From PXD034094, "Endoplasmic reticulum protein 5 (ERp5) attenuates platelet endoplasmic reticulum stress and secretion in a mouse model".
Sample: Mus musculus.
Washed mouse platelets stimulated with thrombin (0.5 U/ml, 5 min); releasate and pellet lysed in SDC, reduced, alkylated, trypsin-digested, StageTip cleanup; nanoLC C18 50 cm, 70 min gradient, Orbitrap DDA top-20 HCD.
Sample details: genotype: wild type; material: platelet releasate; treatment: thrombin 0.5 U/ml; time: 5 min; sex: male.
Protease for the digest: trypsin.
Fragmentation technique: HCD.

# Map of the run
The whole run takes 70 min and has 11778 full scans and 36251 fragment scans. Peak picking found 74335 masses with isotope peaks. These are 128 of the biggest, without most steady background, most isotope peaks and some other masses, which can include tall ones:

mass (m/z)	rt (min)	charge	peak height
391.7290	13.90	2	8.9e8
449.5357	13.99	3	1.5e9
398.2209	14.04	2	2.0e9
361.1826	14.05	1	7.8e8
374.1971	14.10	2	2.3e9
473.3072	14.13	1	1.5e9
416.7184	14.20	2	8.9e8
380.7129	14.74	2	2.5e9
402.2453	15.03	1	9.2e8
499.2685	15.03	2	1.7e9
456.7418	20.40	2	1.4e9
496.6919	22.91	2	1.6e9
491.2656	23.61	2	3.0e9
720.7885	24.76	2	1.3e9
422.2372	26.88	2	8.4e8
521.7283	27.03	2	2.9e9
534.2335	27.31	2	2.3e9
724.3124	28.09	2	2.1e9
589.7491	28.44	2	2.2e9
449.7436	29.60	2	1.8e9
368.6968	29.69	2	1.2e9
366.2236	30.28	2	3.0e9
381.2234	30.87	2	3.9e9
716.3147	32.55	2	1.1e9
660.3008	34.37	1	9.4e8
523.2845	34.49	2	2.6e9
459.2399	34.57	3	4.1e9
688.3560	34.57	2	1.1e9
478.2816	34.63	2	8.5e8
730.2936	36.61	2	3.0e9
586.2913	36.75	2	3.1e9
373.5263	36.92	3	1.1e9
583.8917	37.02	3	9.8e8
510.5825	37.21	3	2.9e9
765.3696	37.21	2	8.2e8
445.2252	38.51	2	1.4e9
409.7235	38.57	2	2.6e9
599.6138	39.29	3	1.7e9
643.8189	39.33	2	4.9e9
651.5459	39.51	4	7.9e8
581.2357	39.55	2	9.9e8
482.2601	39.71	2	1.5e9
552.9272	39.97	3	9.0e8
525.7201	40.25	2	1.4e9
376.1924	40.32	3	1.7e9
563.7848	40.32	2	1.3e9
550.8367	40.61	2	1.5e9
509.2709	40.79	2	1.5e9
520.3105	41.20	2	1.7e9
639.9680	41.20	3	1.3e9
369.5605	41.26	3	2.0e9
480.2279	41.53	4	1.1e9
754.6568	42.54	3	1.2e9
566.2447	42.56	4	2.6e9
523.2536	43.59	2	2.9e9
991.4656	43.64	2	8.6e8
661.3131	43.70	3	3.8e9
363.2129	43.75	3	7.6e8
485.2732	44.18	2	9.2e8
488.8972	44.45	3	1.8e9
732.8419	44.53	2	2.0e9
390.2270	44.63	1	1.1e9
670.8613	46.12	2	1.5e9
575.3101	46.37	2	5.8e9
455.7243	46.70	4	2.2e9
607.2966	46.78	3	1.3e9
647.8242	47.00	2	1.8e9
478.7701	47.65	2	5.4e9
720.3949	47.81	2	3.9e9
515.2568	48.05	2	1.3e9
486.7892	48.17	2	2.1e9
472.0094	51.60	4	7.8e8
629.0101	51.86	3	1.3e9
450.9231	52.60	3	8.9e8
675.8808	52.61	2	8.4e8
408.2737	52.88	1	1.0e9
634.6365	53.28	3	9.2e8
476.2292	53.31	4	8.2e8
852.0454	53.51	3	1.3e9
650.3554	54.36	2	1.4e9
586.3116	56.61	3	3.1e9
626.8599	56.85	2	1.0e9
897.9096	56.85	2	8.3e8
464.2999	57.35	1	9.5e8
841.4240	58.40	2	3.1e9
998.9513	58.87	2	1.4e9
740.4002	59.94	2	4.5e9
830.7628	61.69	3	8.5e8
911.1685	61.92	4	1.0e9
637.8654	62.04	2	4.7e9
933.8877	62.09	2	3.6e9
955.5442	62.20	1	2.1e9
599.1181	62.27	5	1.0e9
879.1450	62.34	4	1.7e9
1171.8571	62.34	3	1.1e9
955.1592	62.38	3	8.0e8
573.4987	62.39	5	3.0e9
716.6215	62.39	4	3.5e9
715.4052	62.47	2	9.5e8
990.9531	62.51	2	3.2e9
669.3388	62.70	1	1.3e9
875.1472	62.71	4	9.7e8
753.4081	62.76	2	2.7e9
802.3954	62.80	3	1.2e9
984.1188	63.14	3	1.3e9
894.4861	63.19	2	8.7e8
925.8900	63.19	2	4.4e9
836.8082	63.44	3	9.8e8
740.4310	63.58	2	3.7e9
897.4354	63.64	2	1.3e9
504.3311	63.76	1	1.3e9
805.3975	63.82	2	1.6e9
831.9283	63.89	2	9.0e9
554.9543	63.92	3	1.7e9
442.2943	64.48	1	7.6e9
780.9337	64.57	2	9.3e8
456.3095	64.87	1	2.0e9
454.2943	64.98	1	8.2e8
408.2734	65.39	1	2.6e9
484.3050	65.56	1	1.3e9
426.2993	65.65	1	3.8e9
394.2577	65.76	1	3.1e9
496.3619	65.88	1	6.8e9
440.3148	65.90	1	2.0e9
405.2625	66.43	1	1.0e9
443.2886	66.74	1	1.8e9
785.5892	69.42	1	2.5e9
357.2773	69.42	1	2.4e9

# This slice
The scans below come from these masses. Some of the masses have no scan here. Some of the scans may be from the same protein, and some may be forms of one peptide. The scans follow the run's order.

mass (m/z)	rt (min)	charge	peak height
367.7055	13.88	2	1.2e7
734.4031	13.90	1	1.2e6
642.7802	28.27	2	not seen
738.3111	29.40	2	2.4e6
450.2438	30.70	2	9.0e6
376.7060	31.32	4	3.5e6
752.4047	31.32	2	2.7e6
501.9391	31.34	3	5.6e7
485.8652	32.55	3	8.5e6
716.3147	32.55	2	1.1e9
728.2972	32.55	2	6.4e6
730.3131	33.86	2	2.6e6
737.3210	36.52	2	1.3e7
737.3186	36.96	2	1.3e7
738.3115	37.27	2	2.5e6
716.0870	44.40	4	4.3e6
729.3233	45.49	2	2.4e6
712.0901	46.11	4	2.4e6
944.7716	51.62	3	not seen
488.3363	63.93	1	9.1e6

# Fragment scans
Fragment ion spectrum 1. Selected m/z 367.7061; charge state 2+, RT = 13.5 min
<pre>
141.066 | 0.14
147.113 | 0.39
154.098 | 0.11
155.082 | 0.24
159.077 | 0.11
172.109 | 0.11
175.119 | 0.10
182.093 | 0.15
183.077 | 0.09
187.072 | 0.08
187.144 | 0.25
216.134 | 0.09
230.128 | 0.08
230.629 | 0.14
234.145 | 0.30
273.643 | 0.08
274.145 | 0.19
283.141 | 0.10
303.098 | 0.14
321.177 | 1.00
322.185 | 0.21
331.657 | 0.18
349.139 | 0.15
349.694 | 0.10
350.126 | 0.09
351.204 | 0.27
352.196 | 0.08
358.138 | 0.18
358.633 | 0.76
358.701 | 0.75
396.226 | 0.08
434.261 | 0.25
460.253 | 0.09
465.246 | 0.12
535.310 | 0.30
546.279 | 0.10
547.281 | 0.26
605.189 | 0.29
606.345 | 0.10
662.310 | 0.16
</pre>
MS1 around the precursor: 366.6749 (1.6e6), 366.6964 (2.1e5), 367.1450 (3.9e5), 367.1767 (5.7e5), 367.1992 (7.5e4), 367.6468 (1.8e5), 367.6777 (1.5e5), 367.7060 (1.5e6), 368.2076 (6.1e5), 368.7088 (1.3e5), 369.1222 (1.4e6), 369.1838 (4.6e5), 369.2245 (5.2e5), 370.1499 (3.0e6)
Possible identities: {"QATISSK": "99%"}
Assigned peaks: 147.113 [y1 +K], 234.145 [y2 +S], 321.177 [y3 +S], 434.261 [y4 +I], 535.310 [y5 +T], 606.345 [y6 +A], 216.134 [y2-H2O], 182.093 [b2-H2O], 183.077 [b2-NH3], 283.141 [b3-H2O], 396.226 [b4-H2O], 172.109 [a2], 358.701 [precursor-H2O++]

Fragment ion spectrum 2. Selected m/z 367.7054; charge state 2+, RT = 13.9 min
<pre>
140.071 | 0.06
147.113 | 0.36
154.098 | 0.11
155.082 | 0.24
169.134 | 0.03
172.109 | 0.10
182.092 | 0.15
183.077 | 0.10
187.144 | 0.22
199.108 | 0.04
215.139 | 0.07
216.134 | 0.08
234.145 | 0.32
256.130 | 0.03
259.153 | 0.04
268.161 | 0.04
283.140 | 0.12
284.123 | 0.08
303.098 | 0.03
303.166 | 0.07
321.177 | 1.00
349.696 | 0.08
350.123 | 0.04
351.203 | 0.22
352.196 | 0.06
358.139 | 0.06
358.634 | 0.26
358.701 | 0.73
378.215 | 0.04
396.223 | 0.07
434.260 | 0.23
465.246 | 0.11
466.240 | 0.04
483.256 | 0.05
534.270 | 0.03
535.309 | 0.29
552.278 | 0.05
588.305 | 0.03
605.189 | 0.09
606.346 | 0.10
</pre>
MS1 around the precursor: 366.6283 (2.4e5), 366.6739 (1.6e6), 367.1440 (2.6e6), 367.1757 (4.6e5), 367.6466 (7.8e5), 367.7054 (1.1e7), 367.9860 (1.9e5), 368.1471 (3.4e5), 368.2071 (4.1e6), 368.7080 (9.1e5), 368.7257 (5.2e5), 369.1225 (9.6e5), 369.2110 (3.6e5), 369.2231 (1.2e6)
The same precursor as scan 1 and at about the same time. The peaks in common include that scan's y1, y2, y3, y4, y5 and y6.
Possible identities: {"QATISSK": "99%"}
Assigned peaks: 147.113 [y1 +K], 234.145 [y2 +S], 321.177 [y3 +S], 434.260 [y4 +I], 535.309 [y5 +T], 268.161 [y5++], 606.346 [y6 +A], 588.305 [b6], 216.134 [y2-H2O], 303.166 [y3-H2O], 259.153 [y5-H2O++], 182.092 [b2-H2O], 183.077 [b2-NH3], 283.140 [b3-H2O], 284.123 [b3-NH3], 396.223 [b4-H2O], 483.256 [b5-H2O], 172.109 [a2], 358.701 [precursor-H2O++], 187.144 [internal TI-CO], 215.139 [internal TI]

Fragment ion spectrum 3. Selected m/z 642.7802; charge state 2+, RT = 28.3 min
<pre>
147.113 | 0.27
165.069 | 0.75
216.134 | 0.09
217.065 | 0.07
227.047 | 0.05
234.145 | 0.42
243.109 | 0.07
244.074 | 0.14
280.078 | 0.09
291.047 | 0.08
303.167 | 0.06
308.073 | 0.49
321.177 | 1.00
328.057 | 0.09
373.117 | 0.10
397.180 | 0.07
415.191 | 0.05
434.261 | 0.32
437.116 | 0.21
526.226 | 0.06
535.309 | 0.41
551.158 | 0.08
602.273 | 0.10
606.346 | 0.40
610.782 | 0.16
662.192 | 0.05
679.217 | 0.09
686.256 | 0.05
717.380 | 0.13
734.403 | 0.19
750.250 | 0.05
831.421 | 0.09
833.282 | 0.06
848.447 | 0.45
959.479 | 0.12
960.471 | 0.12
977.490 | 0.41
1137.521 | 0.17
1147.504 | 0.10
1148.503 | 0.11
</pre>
Relative to scan 1, this peptide measures about 550.15 Da heavier. Recurring here: scan 1's y1, y2, y3, y4, y5 and y6.
Possible identities: {"M[+15.9949]C[+57.0215]ENQATISSK": "99%"}
Assigned peaks: 147.113 [y1 +K], 234.145 [y2 +S], 321.177 [y3 +S], 434.261 [y4 +I], 535.309 [y5 +T], 606.346 [y6 +A], 734.403 [y7 +Q], 848.447 [y8 +N], 977.490 [y9 +E], 1137.521 [y10 +C[+57.0215]], 308.073 [b2 +M[+15.9949]C[+57.0215]], 437.116 [b3 +E], 551.158 [b4 +N], 679.217 [b5 +Q], 750.250 [b6 +A], 216.134 [y2-H2O], 303.167 [y3-H2O], 717.380 [y7-NH3], 831.421 [y8-NH3], 959.479 [y9-H2O], 960.471 [y9-NH3], 244.074 [b2-CH4SO], 373.117 [b3-CH4SO], 662.192 [b5-NH3], 686.256 [b6-CH4SO], 280.078 [a2], 610.782 [precursor-CH4SO++], 243.109 [internal NQ], 415.191 [internal NQAT]

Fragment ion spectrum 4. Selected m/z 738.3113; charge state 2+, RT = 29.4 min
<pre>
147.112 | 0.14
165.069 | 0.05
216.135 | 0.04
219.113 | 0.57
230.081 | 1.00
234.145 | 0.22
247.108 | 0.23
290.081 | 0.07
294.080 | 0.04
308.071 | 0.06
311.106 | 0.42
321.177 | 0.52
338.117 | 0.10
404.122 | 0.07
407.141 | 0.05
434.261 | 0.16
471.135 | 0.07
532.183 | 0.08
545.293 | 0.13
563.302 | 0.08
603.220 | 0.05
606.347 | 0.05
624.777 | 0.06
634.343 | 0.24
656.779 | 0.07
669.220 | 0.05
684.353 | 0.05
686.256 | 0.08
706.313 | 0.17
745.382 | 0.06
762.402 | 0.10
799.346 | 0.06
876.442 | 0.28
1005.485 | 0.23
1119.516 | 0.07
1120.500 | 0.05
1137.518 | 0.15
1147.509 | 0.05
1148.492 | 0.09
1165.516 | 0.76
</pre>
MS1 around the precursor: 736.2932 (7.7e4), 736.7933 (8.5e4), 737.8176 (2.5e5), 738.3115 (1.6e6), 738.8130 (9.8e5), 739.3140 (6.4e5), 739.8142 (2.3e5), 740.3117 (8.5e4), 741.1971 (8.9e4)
Compared with scan 3, this peptide measures about 191.06 Da heavier. Shared peaks include scan 3's y1, y2, y3 and y4.
Possible identities: {"YM[+15.9949]C[+57.0215]ENQAT[+27.9949]ISSK": "90%"}
Assigned peaks: 147.112 [y1 +K], 234.145 [y2 +S], 321.177 [y3 +S], 434.261 [y4 +I], 563.302 [y5 +T[+27.9949]], 634.343 [y6 +A], 762.402 [y7 +Q], 876.442 [y8 +N], 1005.485 [y9 +E], 1165.516 [y10 +C[+57.0215]], 656.779 [y11++ +M[+15.9949]], 311.106 [b2 +YM[+15.9949]], 471.135 [b3 +C[+57.0215]], 216.135 [y2-H2O], 545.293 [y5-H2O], 1147.509 [y10-H2O], 1148.492 [y10-NH3], 624.777 [y11-CH4SO++], 247.108 [b2-CH4SO], 407.141 [b3-CH4SO], 706.313 [precursor-CH4SO++], 290.081 [internal C[+57.0215]E], 308.071 [internal M[+15.9949]C[+57.0215]], 404.122 [internal C[+57.0215]EN], 532.183 [internal C[+57.0215]ENQ]

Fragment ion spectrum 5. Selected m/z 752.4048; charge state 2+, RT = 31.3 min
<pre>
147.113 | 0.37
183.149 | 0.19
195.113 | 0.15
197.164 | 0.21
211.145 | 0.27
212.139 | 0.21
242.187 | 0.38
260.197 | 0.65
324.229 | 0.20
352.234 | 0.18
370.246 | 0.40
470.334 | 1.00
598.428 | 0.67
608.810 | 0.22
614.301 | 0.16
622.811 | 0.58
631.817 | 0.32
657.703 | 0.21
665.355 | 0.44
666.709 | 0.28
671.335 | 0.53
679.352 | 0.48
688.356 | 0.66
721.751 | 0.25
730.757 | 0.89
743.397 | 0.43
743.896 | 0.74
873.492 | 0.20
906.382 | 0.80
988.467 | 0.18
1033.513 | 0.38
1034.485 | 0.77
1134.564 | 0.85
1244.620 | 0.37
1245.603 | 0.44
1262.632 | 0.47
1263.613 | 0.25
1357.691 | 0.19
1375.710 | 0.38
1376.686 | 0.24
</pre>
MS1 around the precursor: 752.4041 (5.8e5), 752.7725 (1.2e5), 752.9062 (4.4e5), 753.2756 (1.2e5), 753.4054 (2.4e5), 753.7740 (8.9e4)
Possible identities: {"KLQTC[+57.0215]C[+57.0215]DKPLLK": "99%"}
Assigned peaks: 147.113 [y1 +K], 260.197 [y2 +L], 470.334 [y4 +PL], 598.428 [y5 +K], 873.492 [y7 +C[+57.0215]D], 1033.513 [y8 +C[+57.0215]], 1134.564 [y9 +T], 1262.632 [y10 +Q], 631.817 [y10++], 1375.710 [y11 +L], 688.356 [y11++], 242.187 [b2 +KL], 370.246 [b3 +Q], 906.382 [b7], 1034.485 [b8 +K], 1244.620 [b10 +PL], 622.811 [b10++], 1357.691 [b11 +L], 679.352 [b11++], 1245.603 [y10-NH3], 352.234 [b3-H2O], 614.301 [b5-NH3], 743.397 [precursor-H2O++], 743.896 [precursor-NH3++], 183.149 [internal PL-CO], 211.145 [internal PL], 324.229 [internal PLL]

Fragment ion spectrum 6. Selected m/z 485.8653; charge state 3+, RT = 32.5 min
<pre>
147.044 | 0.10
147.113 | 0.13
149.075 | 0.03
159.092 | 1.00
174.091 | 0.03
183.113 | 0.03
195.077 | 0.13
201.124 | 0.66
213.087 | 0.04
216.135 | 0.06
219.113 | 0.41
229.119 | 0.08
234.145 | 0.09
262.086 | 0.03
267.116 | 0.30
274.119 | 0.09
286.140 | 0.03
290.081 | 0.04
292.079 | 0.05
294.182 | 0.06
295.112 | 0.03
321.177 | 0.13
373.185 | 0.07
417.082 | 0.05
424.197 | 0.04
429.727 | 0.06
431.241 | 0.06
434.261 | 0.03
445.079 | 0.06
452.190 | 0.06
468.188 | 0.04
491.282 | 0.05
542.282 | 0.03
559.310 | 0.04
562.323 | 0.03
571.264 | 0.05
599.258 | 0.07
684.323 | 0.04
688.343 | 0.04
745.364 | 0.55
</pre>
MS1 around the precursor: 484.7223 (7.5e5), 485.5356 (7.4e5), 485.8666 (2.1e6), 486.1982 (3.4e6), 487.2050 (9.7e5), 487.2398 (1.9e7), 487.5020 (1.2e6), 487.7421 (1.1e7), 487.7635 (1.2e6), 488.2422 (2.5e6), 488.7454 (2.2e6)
Possible identities: {"YMC[+57.0215]ENQATISSK + an aluminium ion in place of three protons (+23.958 Da) (site open)": "40%", "other": "60%"}
Assigned peaks: 147.113 [y1 +K], 234.145 [y2 +S], 321.177 [y3 +S], 434.261 [y4 +I], 295.112 [b2 +YM], 216.135 [y2-H2O], 267.116 [a2]

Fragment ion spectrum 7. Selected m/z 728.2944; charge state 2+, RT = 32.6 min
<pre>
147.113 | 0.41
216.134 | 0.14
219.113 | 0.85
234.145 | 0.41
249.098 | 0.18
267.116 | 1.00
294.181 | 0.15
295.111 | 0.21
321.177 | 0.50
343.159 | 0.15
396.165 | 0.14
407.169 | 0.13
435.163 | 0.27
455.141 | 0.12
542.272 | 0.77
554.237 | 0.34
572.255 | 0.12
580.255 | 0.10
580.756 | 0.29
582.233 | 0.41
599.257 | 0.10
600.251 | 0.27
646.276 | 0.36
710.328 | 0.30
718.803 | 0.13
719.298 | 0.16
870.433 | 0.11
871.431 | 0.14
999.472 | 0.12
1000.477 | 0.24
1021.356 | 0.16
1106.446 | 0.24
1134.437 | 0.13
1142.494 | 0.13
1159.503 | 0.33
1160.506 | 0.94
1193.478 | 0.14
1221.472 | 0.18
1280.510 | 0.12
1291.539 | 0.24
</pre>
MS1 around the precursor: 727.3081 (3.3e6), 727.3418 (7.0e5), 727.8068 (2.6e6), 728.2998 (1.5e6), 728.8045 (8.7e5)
Possible identities: {"YMC[+57.0215]ENQATISSK + an aluminium ion in place of three protons (+23.958 Da) (site open)": "40%", "other": "60%"}
Assigned peaks: 147.113 [y1 +K], 234.145 [y2 +S], 321.177 [y3 +S], 295.111 [b2 +YM], 455.141 [b3 +C[+57.0215]], 216.134 [y2-H2O], 267.116 [a2]

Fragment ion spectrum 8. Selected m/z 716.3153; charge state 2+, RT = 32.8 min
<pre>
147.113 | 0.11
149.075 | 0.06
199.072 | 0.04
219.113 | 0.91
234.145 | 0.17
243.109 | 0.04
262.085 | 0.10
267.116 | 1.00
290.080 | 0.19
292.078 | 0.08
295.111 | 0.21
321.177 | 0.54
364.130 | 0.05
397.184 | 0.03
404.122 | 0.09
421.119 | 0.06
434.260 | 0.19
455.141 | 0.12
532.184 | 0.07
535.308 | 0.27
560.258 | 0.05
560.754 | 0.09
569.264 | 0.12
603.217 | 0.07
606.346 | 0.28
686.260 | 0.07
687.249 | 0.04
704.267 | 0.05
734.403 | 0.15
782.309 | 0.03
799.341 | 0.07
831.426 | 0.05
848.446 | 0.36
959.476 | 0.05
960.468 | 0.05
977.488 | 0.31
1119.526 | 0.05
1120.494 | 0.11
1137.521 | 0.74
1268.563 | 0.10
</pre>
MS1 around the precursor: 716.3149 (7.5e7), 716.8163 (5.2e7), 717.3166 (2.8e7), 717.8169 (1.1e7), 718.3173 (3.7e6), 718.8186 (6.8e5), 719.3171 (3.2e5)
Relative to scan 1, the neutral mass is about 697.22 Da heavier. Recurring here: that scan's y1, y2, y3, y4, y5 and y6.
Possible identities: {"YMC[+57.0215]ENQATISSK": "99%"}
Assigned peaks: 147.113 [y1 +K], 234.145 [y2 +S], 321.177 [y3 +S], 434.260 [y4 +I], 535.308 [y5 +T], 606.346 [y6 +A], 734.403 [y7 +Q], 848.446 [y8 +N], 977.488 [y9 +E], 1137.521 [y10 +C[+57.0215]], 569.264 [y10++], 1268.563 [y11 +M], 295.111 [b2 +YM], 455.141 [b3 +C[+57.0215]], 831.426 [y8-NH3], 959.476 [y9-H2O], 960.468 [y9-NH3], 1120.494 [y10-NH3], 560.258 [y10-H2O++], 560.754 [y10-NH3++], 267.116 [a2], 243.109 [internal NQ], 262.085 [internal C[+57.0215]E-CO], 290.080 [internal C[+57.0215]E], 292.078 [internal MC[+57.0215]], 404.122 [internal C[+57.0215]EN], 421.119 [internal MC[+57.0215]E], 532.184 [internal C[+57.0215]ENQ]

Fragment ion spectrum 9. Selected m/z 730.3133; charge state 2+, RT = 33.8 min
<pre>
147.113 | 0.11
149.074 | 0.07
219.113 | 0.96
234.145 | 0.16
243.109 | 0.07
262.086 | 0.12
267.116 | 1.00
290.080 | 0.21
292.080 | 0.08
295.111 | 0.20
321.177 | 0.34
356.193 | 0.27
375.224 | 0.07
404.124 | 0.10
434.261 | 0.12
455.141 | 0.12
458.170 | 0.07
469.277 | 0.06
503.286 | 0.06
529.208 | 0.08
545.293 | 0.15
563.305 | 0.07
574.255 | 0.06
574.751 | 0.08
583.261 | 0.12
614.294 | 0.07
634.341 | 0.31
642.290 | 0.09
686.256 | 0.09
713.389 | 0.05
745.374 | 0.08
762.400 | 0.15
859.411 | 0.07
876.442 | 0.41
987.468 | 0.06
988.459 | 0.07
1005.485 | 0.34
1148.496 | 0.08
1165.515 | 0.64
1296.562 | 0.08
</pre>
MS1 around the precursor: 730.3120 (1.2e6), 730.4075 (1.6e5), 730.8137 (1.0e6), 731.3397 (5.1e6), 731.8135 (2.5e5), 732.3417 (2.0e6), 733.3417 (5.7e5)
Against scan 4, the neutral mass is about 16.00 Da lighter. Shared peaks include scan 4's y3, y4, y5, y6, y7, y8, y9 and y10. Shifted by that mass: that scan's b2 to 295.111, b3 to 455.141.
Possible identities: {"YMC[+57.0215]ENQAT[+27.9949]ISSK": "90%"}
Assigned peaks: 147.113 [y1 +K], 234.145 [y2 +S], 321.177 [y3 +S], 434.261 [y4 +I], 563.305 [y5 +T[+27.9949]], 634.341 [y6 +A], 762.400 [y7 +Q], 876.442 [y8 +N], 1005.485 [y9 +E], 1165.515 [y10 +C[+57.0215]], 583.261 [y10++], 1296.562 [y11 +M], 295.111 [b2 +YM], 455.141 [b3 +C[+57.0215]], 545.293 [y5-H2O], 745.374 [y7-NH3], 859.411 [y8-NH3], 987.468 [y9-H2O], 988.459 [y9-NH3], 1148.496 [y10-NH3], 574.255 [y10-H2O++], 574.751 [y10-NH3++], 267.116 [a2], 243.109 [internal NQ], 262.086 [internal C[+57.0215]E-CO], 290.080 [internal C[+57.0215]E], 292.080 [internal MC[+57.0215]], 404.124 [internal C[+57.0215]EN]

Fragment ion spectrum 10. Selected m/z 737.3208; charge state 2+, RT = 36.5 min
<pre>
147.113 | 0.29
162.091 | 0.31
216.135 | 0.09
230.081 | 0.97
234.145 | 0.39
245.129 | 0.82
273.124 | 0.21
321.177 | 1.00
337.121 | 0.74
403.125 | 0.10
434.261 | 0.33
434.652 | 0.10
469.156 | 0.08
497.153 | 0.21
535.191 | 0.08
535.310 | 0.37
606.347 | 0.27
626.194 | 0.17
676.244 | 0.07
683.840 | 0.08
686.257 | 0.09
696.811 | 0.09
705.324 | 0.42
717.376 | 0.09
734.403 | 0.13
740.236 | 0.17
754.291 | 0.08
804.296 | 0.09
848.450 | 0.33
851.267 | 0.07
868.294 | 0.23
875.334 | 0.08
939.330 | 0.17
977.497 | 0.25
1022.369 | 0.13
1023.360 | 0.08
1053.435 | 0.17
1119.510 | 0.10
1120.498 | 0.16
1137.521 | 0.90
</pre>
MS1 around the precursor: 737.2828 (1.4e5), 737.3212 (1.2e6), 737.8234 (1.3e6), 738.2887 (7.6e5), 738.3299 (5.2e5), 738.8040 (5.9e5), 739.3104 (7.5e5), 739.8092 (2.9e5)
Compared with scan 4, the neutral mass is about 1.98 Da lighter. Shared peaks include that scan's y1, y2, y3 and y4.
Possible identities: {"[+26.0157]-YM[+15.9949]C[+57.0215]ENQATISSK": "90%"}
Assigned peaks: 147.113 [y1 +K], 234.145 [y2 +S], 321.177 [y3 +S], 434.261 [y4 +I], 535.310 [y5 +T], 606.347 [y6 +A], 734.403 [y7 +Q], 848.450 [y8 +N], 977.497 [y9 +E], 1137.521 [y10 +C[+57.0215]], 337.121 [b2 +[+26.0157]-YM[+15.9949]], 497.153 [b3 +C[+57.0215]], 626.194 [b4 +E], 740.236 [b5 +N], 868.294 [b6 +Q], 939.330 [b7 +A], 216.135 [y2-H2O], 717.376 [y7-NH3], 1119.510 [y10-H2O], 1120.498 [y10-NH3], 273.124 [b2-CH4SO], 676.244 [b5-CH4SO], 804.296 [b6-CH4SO], 851.267 [b6-NH3], 875.334 [b7-CH4SO], 1022.369 [b8-H2O], 1023.360 [b8-NH3], 162.091 [a1], 469.156 [a3], 705.324 [precursor-CH4SO++]

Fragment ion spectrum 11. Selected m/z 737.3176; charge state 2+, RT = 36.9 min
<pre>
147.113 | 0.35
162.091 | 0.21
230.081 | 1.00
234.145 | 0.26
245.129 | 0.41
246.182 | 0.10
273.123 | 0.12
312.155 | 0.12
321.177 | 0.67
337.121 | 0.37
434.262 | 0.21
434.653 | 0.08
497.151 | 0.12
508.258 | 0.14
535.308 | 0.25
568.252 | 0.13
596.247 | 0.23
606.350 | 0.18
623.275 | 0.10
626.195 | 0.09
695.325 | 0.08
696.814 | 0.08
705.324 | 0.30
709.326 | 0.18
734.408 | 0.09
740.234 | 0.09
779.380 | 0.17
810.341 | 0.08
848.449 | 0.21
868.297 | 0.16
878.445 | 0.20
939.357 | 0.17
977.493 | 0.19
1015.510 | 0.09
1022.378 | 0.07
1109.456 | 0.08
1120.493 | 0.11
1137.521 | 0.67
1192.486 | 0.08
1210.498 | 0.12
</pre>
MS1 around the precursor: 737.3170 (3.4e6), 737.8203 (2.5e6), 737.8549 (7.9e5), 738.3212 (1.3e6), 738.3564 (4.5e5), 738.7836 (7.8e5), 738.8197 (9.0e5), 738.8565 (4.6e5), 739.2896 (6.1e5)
Same precursor as scan 10 and at about the same time. The peaks in common include that scan's y3, y4, y5, y6, y7, y8, y9 and y10.
Possible identities: {"[+26.0157]-YM[+15.9949]C[+57.0215]ENQATISSK": "90%"}
Assigned peaks: 147.113 [y1 +K], 234.145 [y2 +S], 321.177 [y3 +S], 434.262 [y4 +I], 535.308 [y5 +T], 606.350 [y6 +A], 734.408 [y7 +Q], 848.449 [y8 +N], 977.493 [y9 +E], 1137.521 [y10 +C[+57.0215]], 337.121 [b2 +[+26.0157]-YM[+15.9949]], 497.151 [b3 +C[+57.0215]], 626.195 [b4 +E], 740.234 [b5 +N], 868.297 [b6 +Q], 1120.493 [y10-NH3], 273.123 [b2-CH4SO], 1022.378 [b8-H2O], 162.091 [a1], 705.324 [precursor-CH4SO++]

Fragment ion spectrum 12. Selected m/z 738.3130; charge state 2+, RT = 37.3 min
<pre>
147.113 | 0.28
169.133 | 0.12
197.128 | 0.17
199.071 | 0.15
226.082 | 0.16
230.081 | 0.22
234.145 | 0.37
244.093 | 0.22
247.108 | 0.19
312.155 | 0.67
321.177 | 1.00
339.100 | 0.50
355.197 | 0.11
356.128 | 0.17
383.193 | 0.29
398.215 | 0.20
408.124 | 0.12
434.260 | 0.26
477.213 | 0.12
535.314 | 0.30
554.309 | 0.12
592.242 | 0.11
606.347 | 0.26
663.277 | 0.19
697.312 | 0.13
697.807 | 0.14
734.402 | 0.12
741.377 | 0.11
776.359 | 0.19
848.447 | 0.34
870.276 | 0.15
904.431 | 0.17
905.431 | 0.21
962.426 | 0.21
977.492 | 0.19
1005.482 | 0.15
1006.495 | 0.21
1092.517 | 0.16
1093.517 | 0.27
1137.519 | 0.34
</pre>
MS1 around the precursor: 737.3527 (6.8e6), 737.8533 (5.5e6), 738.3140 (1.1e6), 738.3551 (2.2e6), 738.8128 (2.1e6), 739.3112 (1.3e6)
Same precursor as scan 4, but 8 min later. A modification may sit on another residue here, which would move the fragments between the two sites. Recurring here: scan 4's y1, y2, y3 and y4.
Possible identities: {"[+27.9949]-YM[+15.9949]C[+57.0215]ENQATISSK": "90%"}
Assigned peaks: 147.113 [y1 +K], 234.145 [y2 +S], 321.177 [y3 +S], 434.260 [y4 +I], 535.314 [y5 +T], 606.347 [y6 +A], 734.402 [y7 +Q], 848.447 [y8 +N], 977.492 [y9 +E], 1137.519 [y10 +C[+57.0215]], 339.100 [b2 +[+27.9949]-YM[+15.9949]], 870.276 [b6], 226.082 [internal EN-H2O], 244.093 [internal EN]

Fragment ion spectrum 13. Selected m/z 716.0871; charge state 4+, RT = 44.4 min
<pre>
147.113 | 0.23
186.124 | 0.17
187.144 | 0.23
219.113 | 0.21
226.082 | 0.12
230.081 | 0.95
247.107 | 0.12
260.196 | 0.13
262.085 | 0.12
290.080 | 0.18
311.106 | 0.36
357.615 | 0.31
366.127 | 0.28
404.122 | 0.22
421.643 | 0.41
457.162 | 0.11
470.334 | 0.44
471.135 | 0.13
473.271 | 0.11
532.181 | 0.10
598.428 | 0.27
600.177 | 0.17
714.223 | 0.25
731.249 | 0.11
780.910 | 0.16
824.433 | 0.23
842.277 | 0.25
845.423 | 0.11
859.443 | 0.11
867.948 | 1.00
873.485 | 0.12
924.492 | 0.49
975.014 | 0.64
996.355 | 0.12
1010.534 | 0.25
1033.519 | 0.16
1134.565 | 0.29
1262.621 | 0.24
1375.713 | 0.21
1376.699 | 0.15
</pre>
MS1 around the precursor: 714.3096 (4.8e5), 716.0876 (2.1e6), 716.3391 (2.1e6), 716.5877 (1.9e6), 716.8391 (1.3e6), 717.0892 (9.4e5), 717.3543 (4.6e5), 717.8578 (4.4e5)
Relative to scan 5, this peptide measures about 1357.52 Da heavier. The peaks in common include that scan's y2, y4, y5, y7, y8, y9, y10 and y11.
Possible identities: {"YM[+15.9949]C[+57.0215]ENQATISSK[+57.0215]LQTC[+57.0215]C[+57.0215]DKPLLK": "90%"}
Assigned peaks: 147.113 [y1 +K], 260.196 [y2 +L], 187.144 [y3++ +L], 470.334 [y4 +P], 598.428 [y5 +K], 873.485 [y7 +C[+57.0215]D], 1033.519 [y8 +C[+57.0215]], 1134.565 [y9 +T], 1262.621 [y10 +Q], 1375.713 [y11 +L], 780.910 [y12++ +K[+57.0215]], 824.433 [y13++ +S], 867.948 [y14++ +S], 924.492 [y15++ +I], 975.014 [y16++ +T], 1010.534 [y17++ +A], 311.106 [b2 +YM[+15.9949]], 471.135 [b3 +C[+57.0215]], 600.177 [b4 +E], 714.223 [b5 +N], 842.277 [b6 +Q], 859.443 [y14-NH3++], 247.107 [b2-CH4SO], 996.355 [b8-H2O], 262.085 [internal TC[+57.0215]], 290.080 [internal C[+57.0215]E], 404.122 [internal C[+57.0215]EN], 473.271 [internal ISSK[+57.0215]], 532.181 [internal C[+57.0215]ENQ]

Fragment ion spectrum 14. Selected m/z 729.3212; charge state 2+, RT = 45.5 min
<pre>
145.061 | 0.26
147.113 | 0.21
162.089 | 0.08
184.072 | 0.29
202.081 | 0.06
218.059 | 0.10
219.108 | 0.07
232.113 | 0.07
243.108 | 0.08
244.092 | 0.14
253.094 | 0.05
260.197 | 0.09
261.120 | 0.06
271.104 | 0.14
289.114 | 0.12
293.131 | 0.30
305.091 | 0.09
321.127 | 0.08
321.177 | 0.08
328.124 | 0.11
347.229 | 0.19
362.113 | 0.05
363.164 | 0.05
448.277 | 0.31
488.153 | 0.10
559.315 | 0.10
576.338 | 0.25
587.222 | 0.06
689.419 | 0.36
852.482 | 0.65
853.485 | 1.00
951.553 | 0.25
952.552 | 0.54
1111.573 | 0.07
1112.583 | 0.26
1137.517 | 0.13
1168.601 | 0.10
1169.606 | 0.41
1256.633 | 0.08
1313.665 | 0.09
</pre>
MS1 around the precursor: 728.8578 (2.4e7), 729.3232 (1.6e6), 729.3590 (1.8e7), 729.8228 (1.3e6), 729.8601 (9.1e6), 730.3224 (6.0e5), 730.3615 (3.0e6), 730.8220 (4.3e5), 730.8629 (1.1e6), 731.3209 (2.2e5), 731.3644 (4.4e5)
Possible identities: {"[+26.0157]-YMC[+57.0215]ENQATISSK": "30%", "other": "70%"}
Assigned peaks: 147.113 [y1 +K], 321.177 [y3 +SS], 1137.517 [y10], 321.127 [b2 +[+26.0157]-YM], 162.089 [a1], 293.131 [a2]

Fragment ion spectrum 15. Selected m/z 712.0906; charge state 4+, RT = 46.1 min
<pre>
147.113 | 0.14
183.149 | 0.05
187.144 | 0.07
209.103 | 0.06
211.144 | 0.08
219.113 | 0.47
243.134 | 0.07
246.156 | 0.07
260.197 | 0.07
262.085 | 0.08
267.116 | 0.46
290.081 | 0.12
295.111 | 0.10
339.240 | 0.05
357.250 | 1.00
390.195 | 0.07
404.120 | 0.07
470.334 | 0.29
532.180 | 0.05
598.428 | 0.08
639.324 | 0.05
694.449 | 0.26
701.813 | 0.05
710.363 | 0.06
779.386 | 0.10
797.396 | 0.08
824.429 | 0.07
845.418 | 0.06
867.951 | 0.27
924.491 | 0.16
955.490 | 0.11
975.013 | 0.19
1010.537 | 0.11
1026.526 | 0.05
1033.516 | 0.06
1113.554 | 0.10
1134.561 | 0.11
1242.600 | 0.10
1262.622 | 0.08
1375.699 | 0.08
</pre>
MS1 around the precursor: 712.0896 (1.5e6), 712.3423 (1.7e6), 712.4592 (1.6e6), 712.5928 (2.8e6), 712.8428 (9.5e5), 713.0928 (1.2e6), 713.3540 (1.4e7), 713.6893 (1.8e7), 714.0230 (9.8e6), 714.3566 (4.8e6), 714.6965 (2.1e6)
Against scan 13, this peptide measures about 15.99 Da lighter. Recurring here: that scan's y9, y10, y11, y13++, y14++, y15++, y16++ and y17++. Moved by the same mass: that scan's b2 to 295.111.
Possible identities: {"YMC[+57.0215]ENQATISSK[+57.0215]LQTC[+57.0215]C[+57.0215]DKPLLK": "70%", "other": "30%"}
Assigned peaks: 147.113 [y1 +K], 260.197 [y2 +L], 187.144 [y3++ +L], 470.334 [y4 +P], 598.428 [y5 +K], 1033.516 [y8 +C[+57.0215]C[+57.0215]D], 1134.561 [y9 +T], 1262.622 [y10 +Q], 1375.699 [y11 +L], 824.429 [y13++ +SK[+57.0215]], 867.951 [y14++ +S], 924.491 [y15++ +I], 975.013 [y16++ +T], 1010.537 [y17++ +A], 295.111 [b2 +YM], 267.116 [a2], 183.149 [internal PL-CO], 211.144 [internal PL], 262.085 [internal TC[+57.0215]], 290.081 [internal C[+57.0215]E], 339.240 [internal KPL], 532.180 [internal C[+57.0215]ENQ]

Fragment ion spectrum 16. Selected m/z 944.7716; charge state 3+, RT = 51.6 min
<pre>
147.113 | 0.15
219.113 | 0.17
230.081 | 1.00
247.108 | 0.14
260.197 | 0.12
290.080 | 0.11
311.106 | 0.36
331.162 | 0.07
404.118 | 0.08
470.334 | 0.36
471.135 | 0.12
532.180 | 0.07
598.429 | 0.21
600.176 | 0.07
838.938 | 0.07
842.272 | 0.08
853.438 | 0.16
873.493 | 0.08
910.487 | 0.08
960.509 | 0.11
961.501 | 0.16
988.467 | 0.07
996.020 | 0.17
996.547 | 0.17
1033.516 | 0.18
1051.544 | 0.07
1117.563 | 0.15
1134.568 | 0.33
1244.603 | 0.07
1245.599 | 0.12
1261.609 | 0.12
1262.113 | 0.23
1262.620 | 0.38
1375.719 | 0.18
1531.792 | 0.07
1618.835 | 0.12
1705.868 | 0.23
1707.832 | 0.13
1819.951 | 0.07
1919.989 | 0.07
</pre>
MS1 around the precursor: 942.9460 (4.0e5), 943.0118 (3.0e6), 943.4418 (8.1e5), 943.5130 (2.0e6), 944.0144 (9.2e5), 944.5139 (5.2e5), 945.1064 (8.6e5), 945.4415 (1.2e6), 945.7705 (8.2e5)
Relative to scan 13, the neutral mass is about 29.03 Da lighter. Shared peaks include that scan's y2, y4, y5, y7, y8, y9, y10 and y11. Moved by the same mass, divided by the ion's charge: scan 13's y14++ to 853.438, y16++ to 960.509, y17++ to 996.020.
Possible identities: {"YM[+15.9949]C[+57.0215]ENQATISSK[+27.9949]LQTC[+57.0215]C[+57.0215]DKPLLK": "80%", "YM[+15.9949]C[+57.0215]ENQATISS[+27.9949]KLQTC[+57.0215]C[+57.0215]DKPLLK": "10%"}
Too few site-determining ions to place the modification firmly.
Assigned peaks for the leading candidate: 147.113 [y1 +K], 260.197 [y2 +L], 470.334 [y4 +PL], 598.429 [y5 +K], 873.493 [y7 +C[+57.0215]D], 1033.516 [y8 +C[+57.0215]], 1134.568 [y9 +T], 1262.620 [y10 +Q], 1375.719 [y11 +L], 1531.792 [y12 +K[+27.9949]], 1618.835 [y13 +S], 1705.868 [y14 +S], 853.438 [y14++], 1919.989 [y16 +TI], 960.509 [y16++], 996.020 [y17++ +A], 1261.609 [y21++], 311.106 [b2 +YM[+15.9949]], 471.135 [b3 +C[+57.0215]], 600.176 [b4 +E], 842.272 [b6 +NQ], 1244.603 [y10-H2O], 1245.599 [y10-NH3], 1051.544 [y18-NH3++], 247.108 [b2-CH4SO], 290.080 [internal C[+57.0215]E], 331.162 [internal SSK[+27.9949]], 532.180 [internal C[+57.0215]ENQ], 1262.113 [y21++ isotope]

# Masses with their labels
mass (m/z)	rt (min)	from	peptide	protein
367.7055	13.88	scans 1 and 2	QATISSK	Alb
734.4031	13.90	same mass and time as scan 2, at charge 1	QATISSK	Alb
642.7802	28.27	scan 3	M[+15.9949]C[+57.0215]ENQATISSK	Alb
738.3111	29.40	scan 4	YM[+15.9949]C[+57.0215]ENQAT[+27.9949]ISSK	Alb
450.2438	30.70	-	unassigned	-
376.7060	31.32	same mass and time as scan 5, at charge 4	KLQTC[+57.0215]C[+57.0215]DKPLLK	Alb
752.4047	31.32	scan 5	KLQTC[+57.0215]C[+57.0215]DKPLLK	Alb
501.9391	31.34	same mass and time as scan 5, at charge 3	KLQTC[+57.0215]C[+57.0215]DKPLLK	Alb
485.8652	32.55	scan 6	YMC[+57.0215]ENQATISSK, carrying an aluminium ion in place of three protons (+23.958 Da) at an undetermined site (only a guess)	Alb, if the peptide is right
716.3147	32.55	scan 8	YMC[+57.0215]ENQATISSK	Alb
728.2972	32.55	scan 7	YMC[+57.0215]ENQATISSK with an aluminium ion in place of three protons (+23.958 Da); the site is not settled (only a guess)	Alb, if the peptide is right
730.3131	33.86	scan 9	YMC[+57.0215]ENQAT[+27.9949]ISSK	Alb
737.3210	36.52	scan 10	[+26.0157]-YM[+15.9949]C[+57.0215]ENQATISSK	Alb
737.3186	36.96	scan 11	[+26.0157]-YM[+15.9949]C[+57.0215]ENQATISSK	Alb
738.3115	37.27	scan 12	[+27.9949]-YM[+15.9949]C[+57.0215]ENQATISSK	Alb
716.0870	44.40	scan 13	YM[+15.9949]C[+57.0215]ENQATISSK[+57.0215]LQTC[+57.0215]C[+57.0215]DKPLLK	Alb
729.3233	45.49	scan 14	[+26.0157]-YMC[+57.0215]ENQATISSK (only a guess)	Alb, if the peptide is right
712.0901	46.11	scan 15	YMC[+57.0215]ENQATISSK[+57.0215]LQTC[+57.0215]C[+57.0215]DKPLLK (uncertain)	Alb, if the peptide is right
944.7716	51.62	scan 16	YM[+15.9949]C[+57.0215]ENQATISSK[+27.9949]LQTC[+57.0215]C[+57.0215]DKPLLK (site uncertain)	Alb
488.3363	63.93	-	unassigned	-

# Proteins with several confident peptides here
- Scans 1, 2, 3, 4, 5, 8, 9, 10, 11, 12, 13 and 16: 5 peptides of Albumin (Alb, P07724). These scans cover residues 287-309 of its 608 residues. Scans 6, 7, 14 and 15 may belong here too.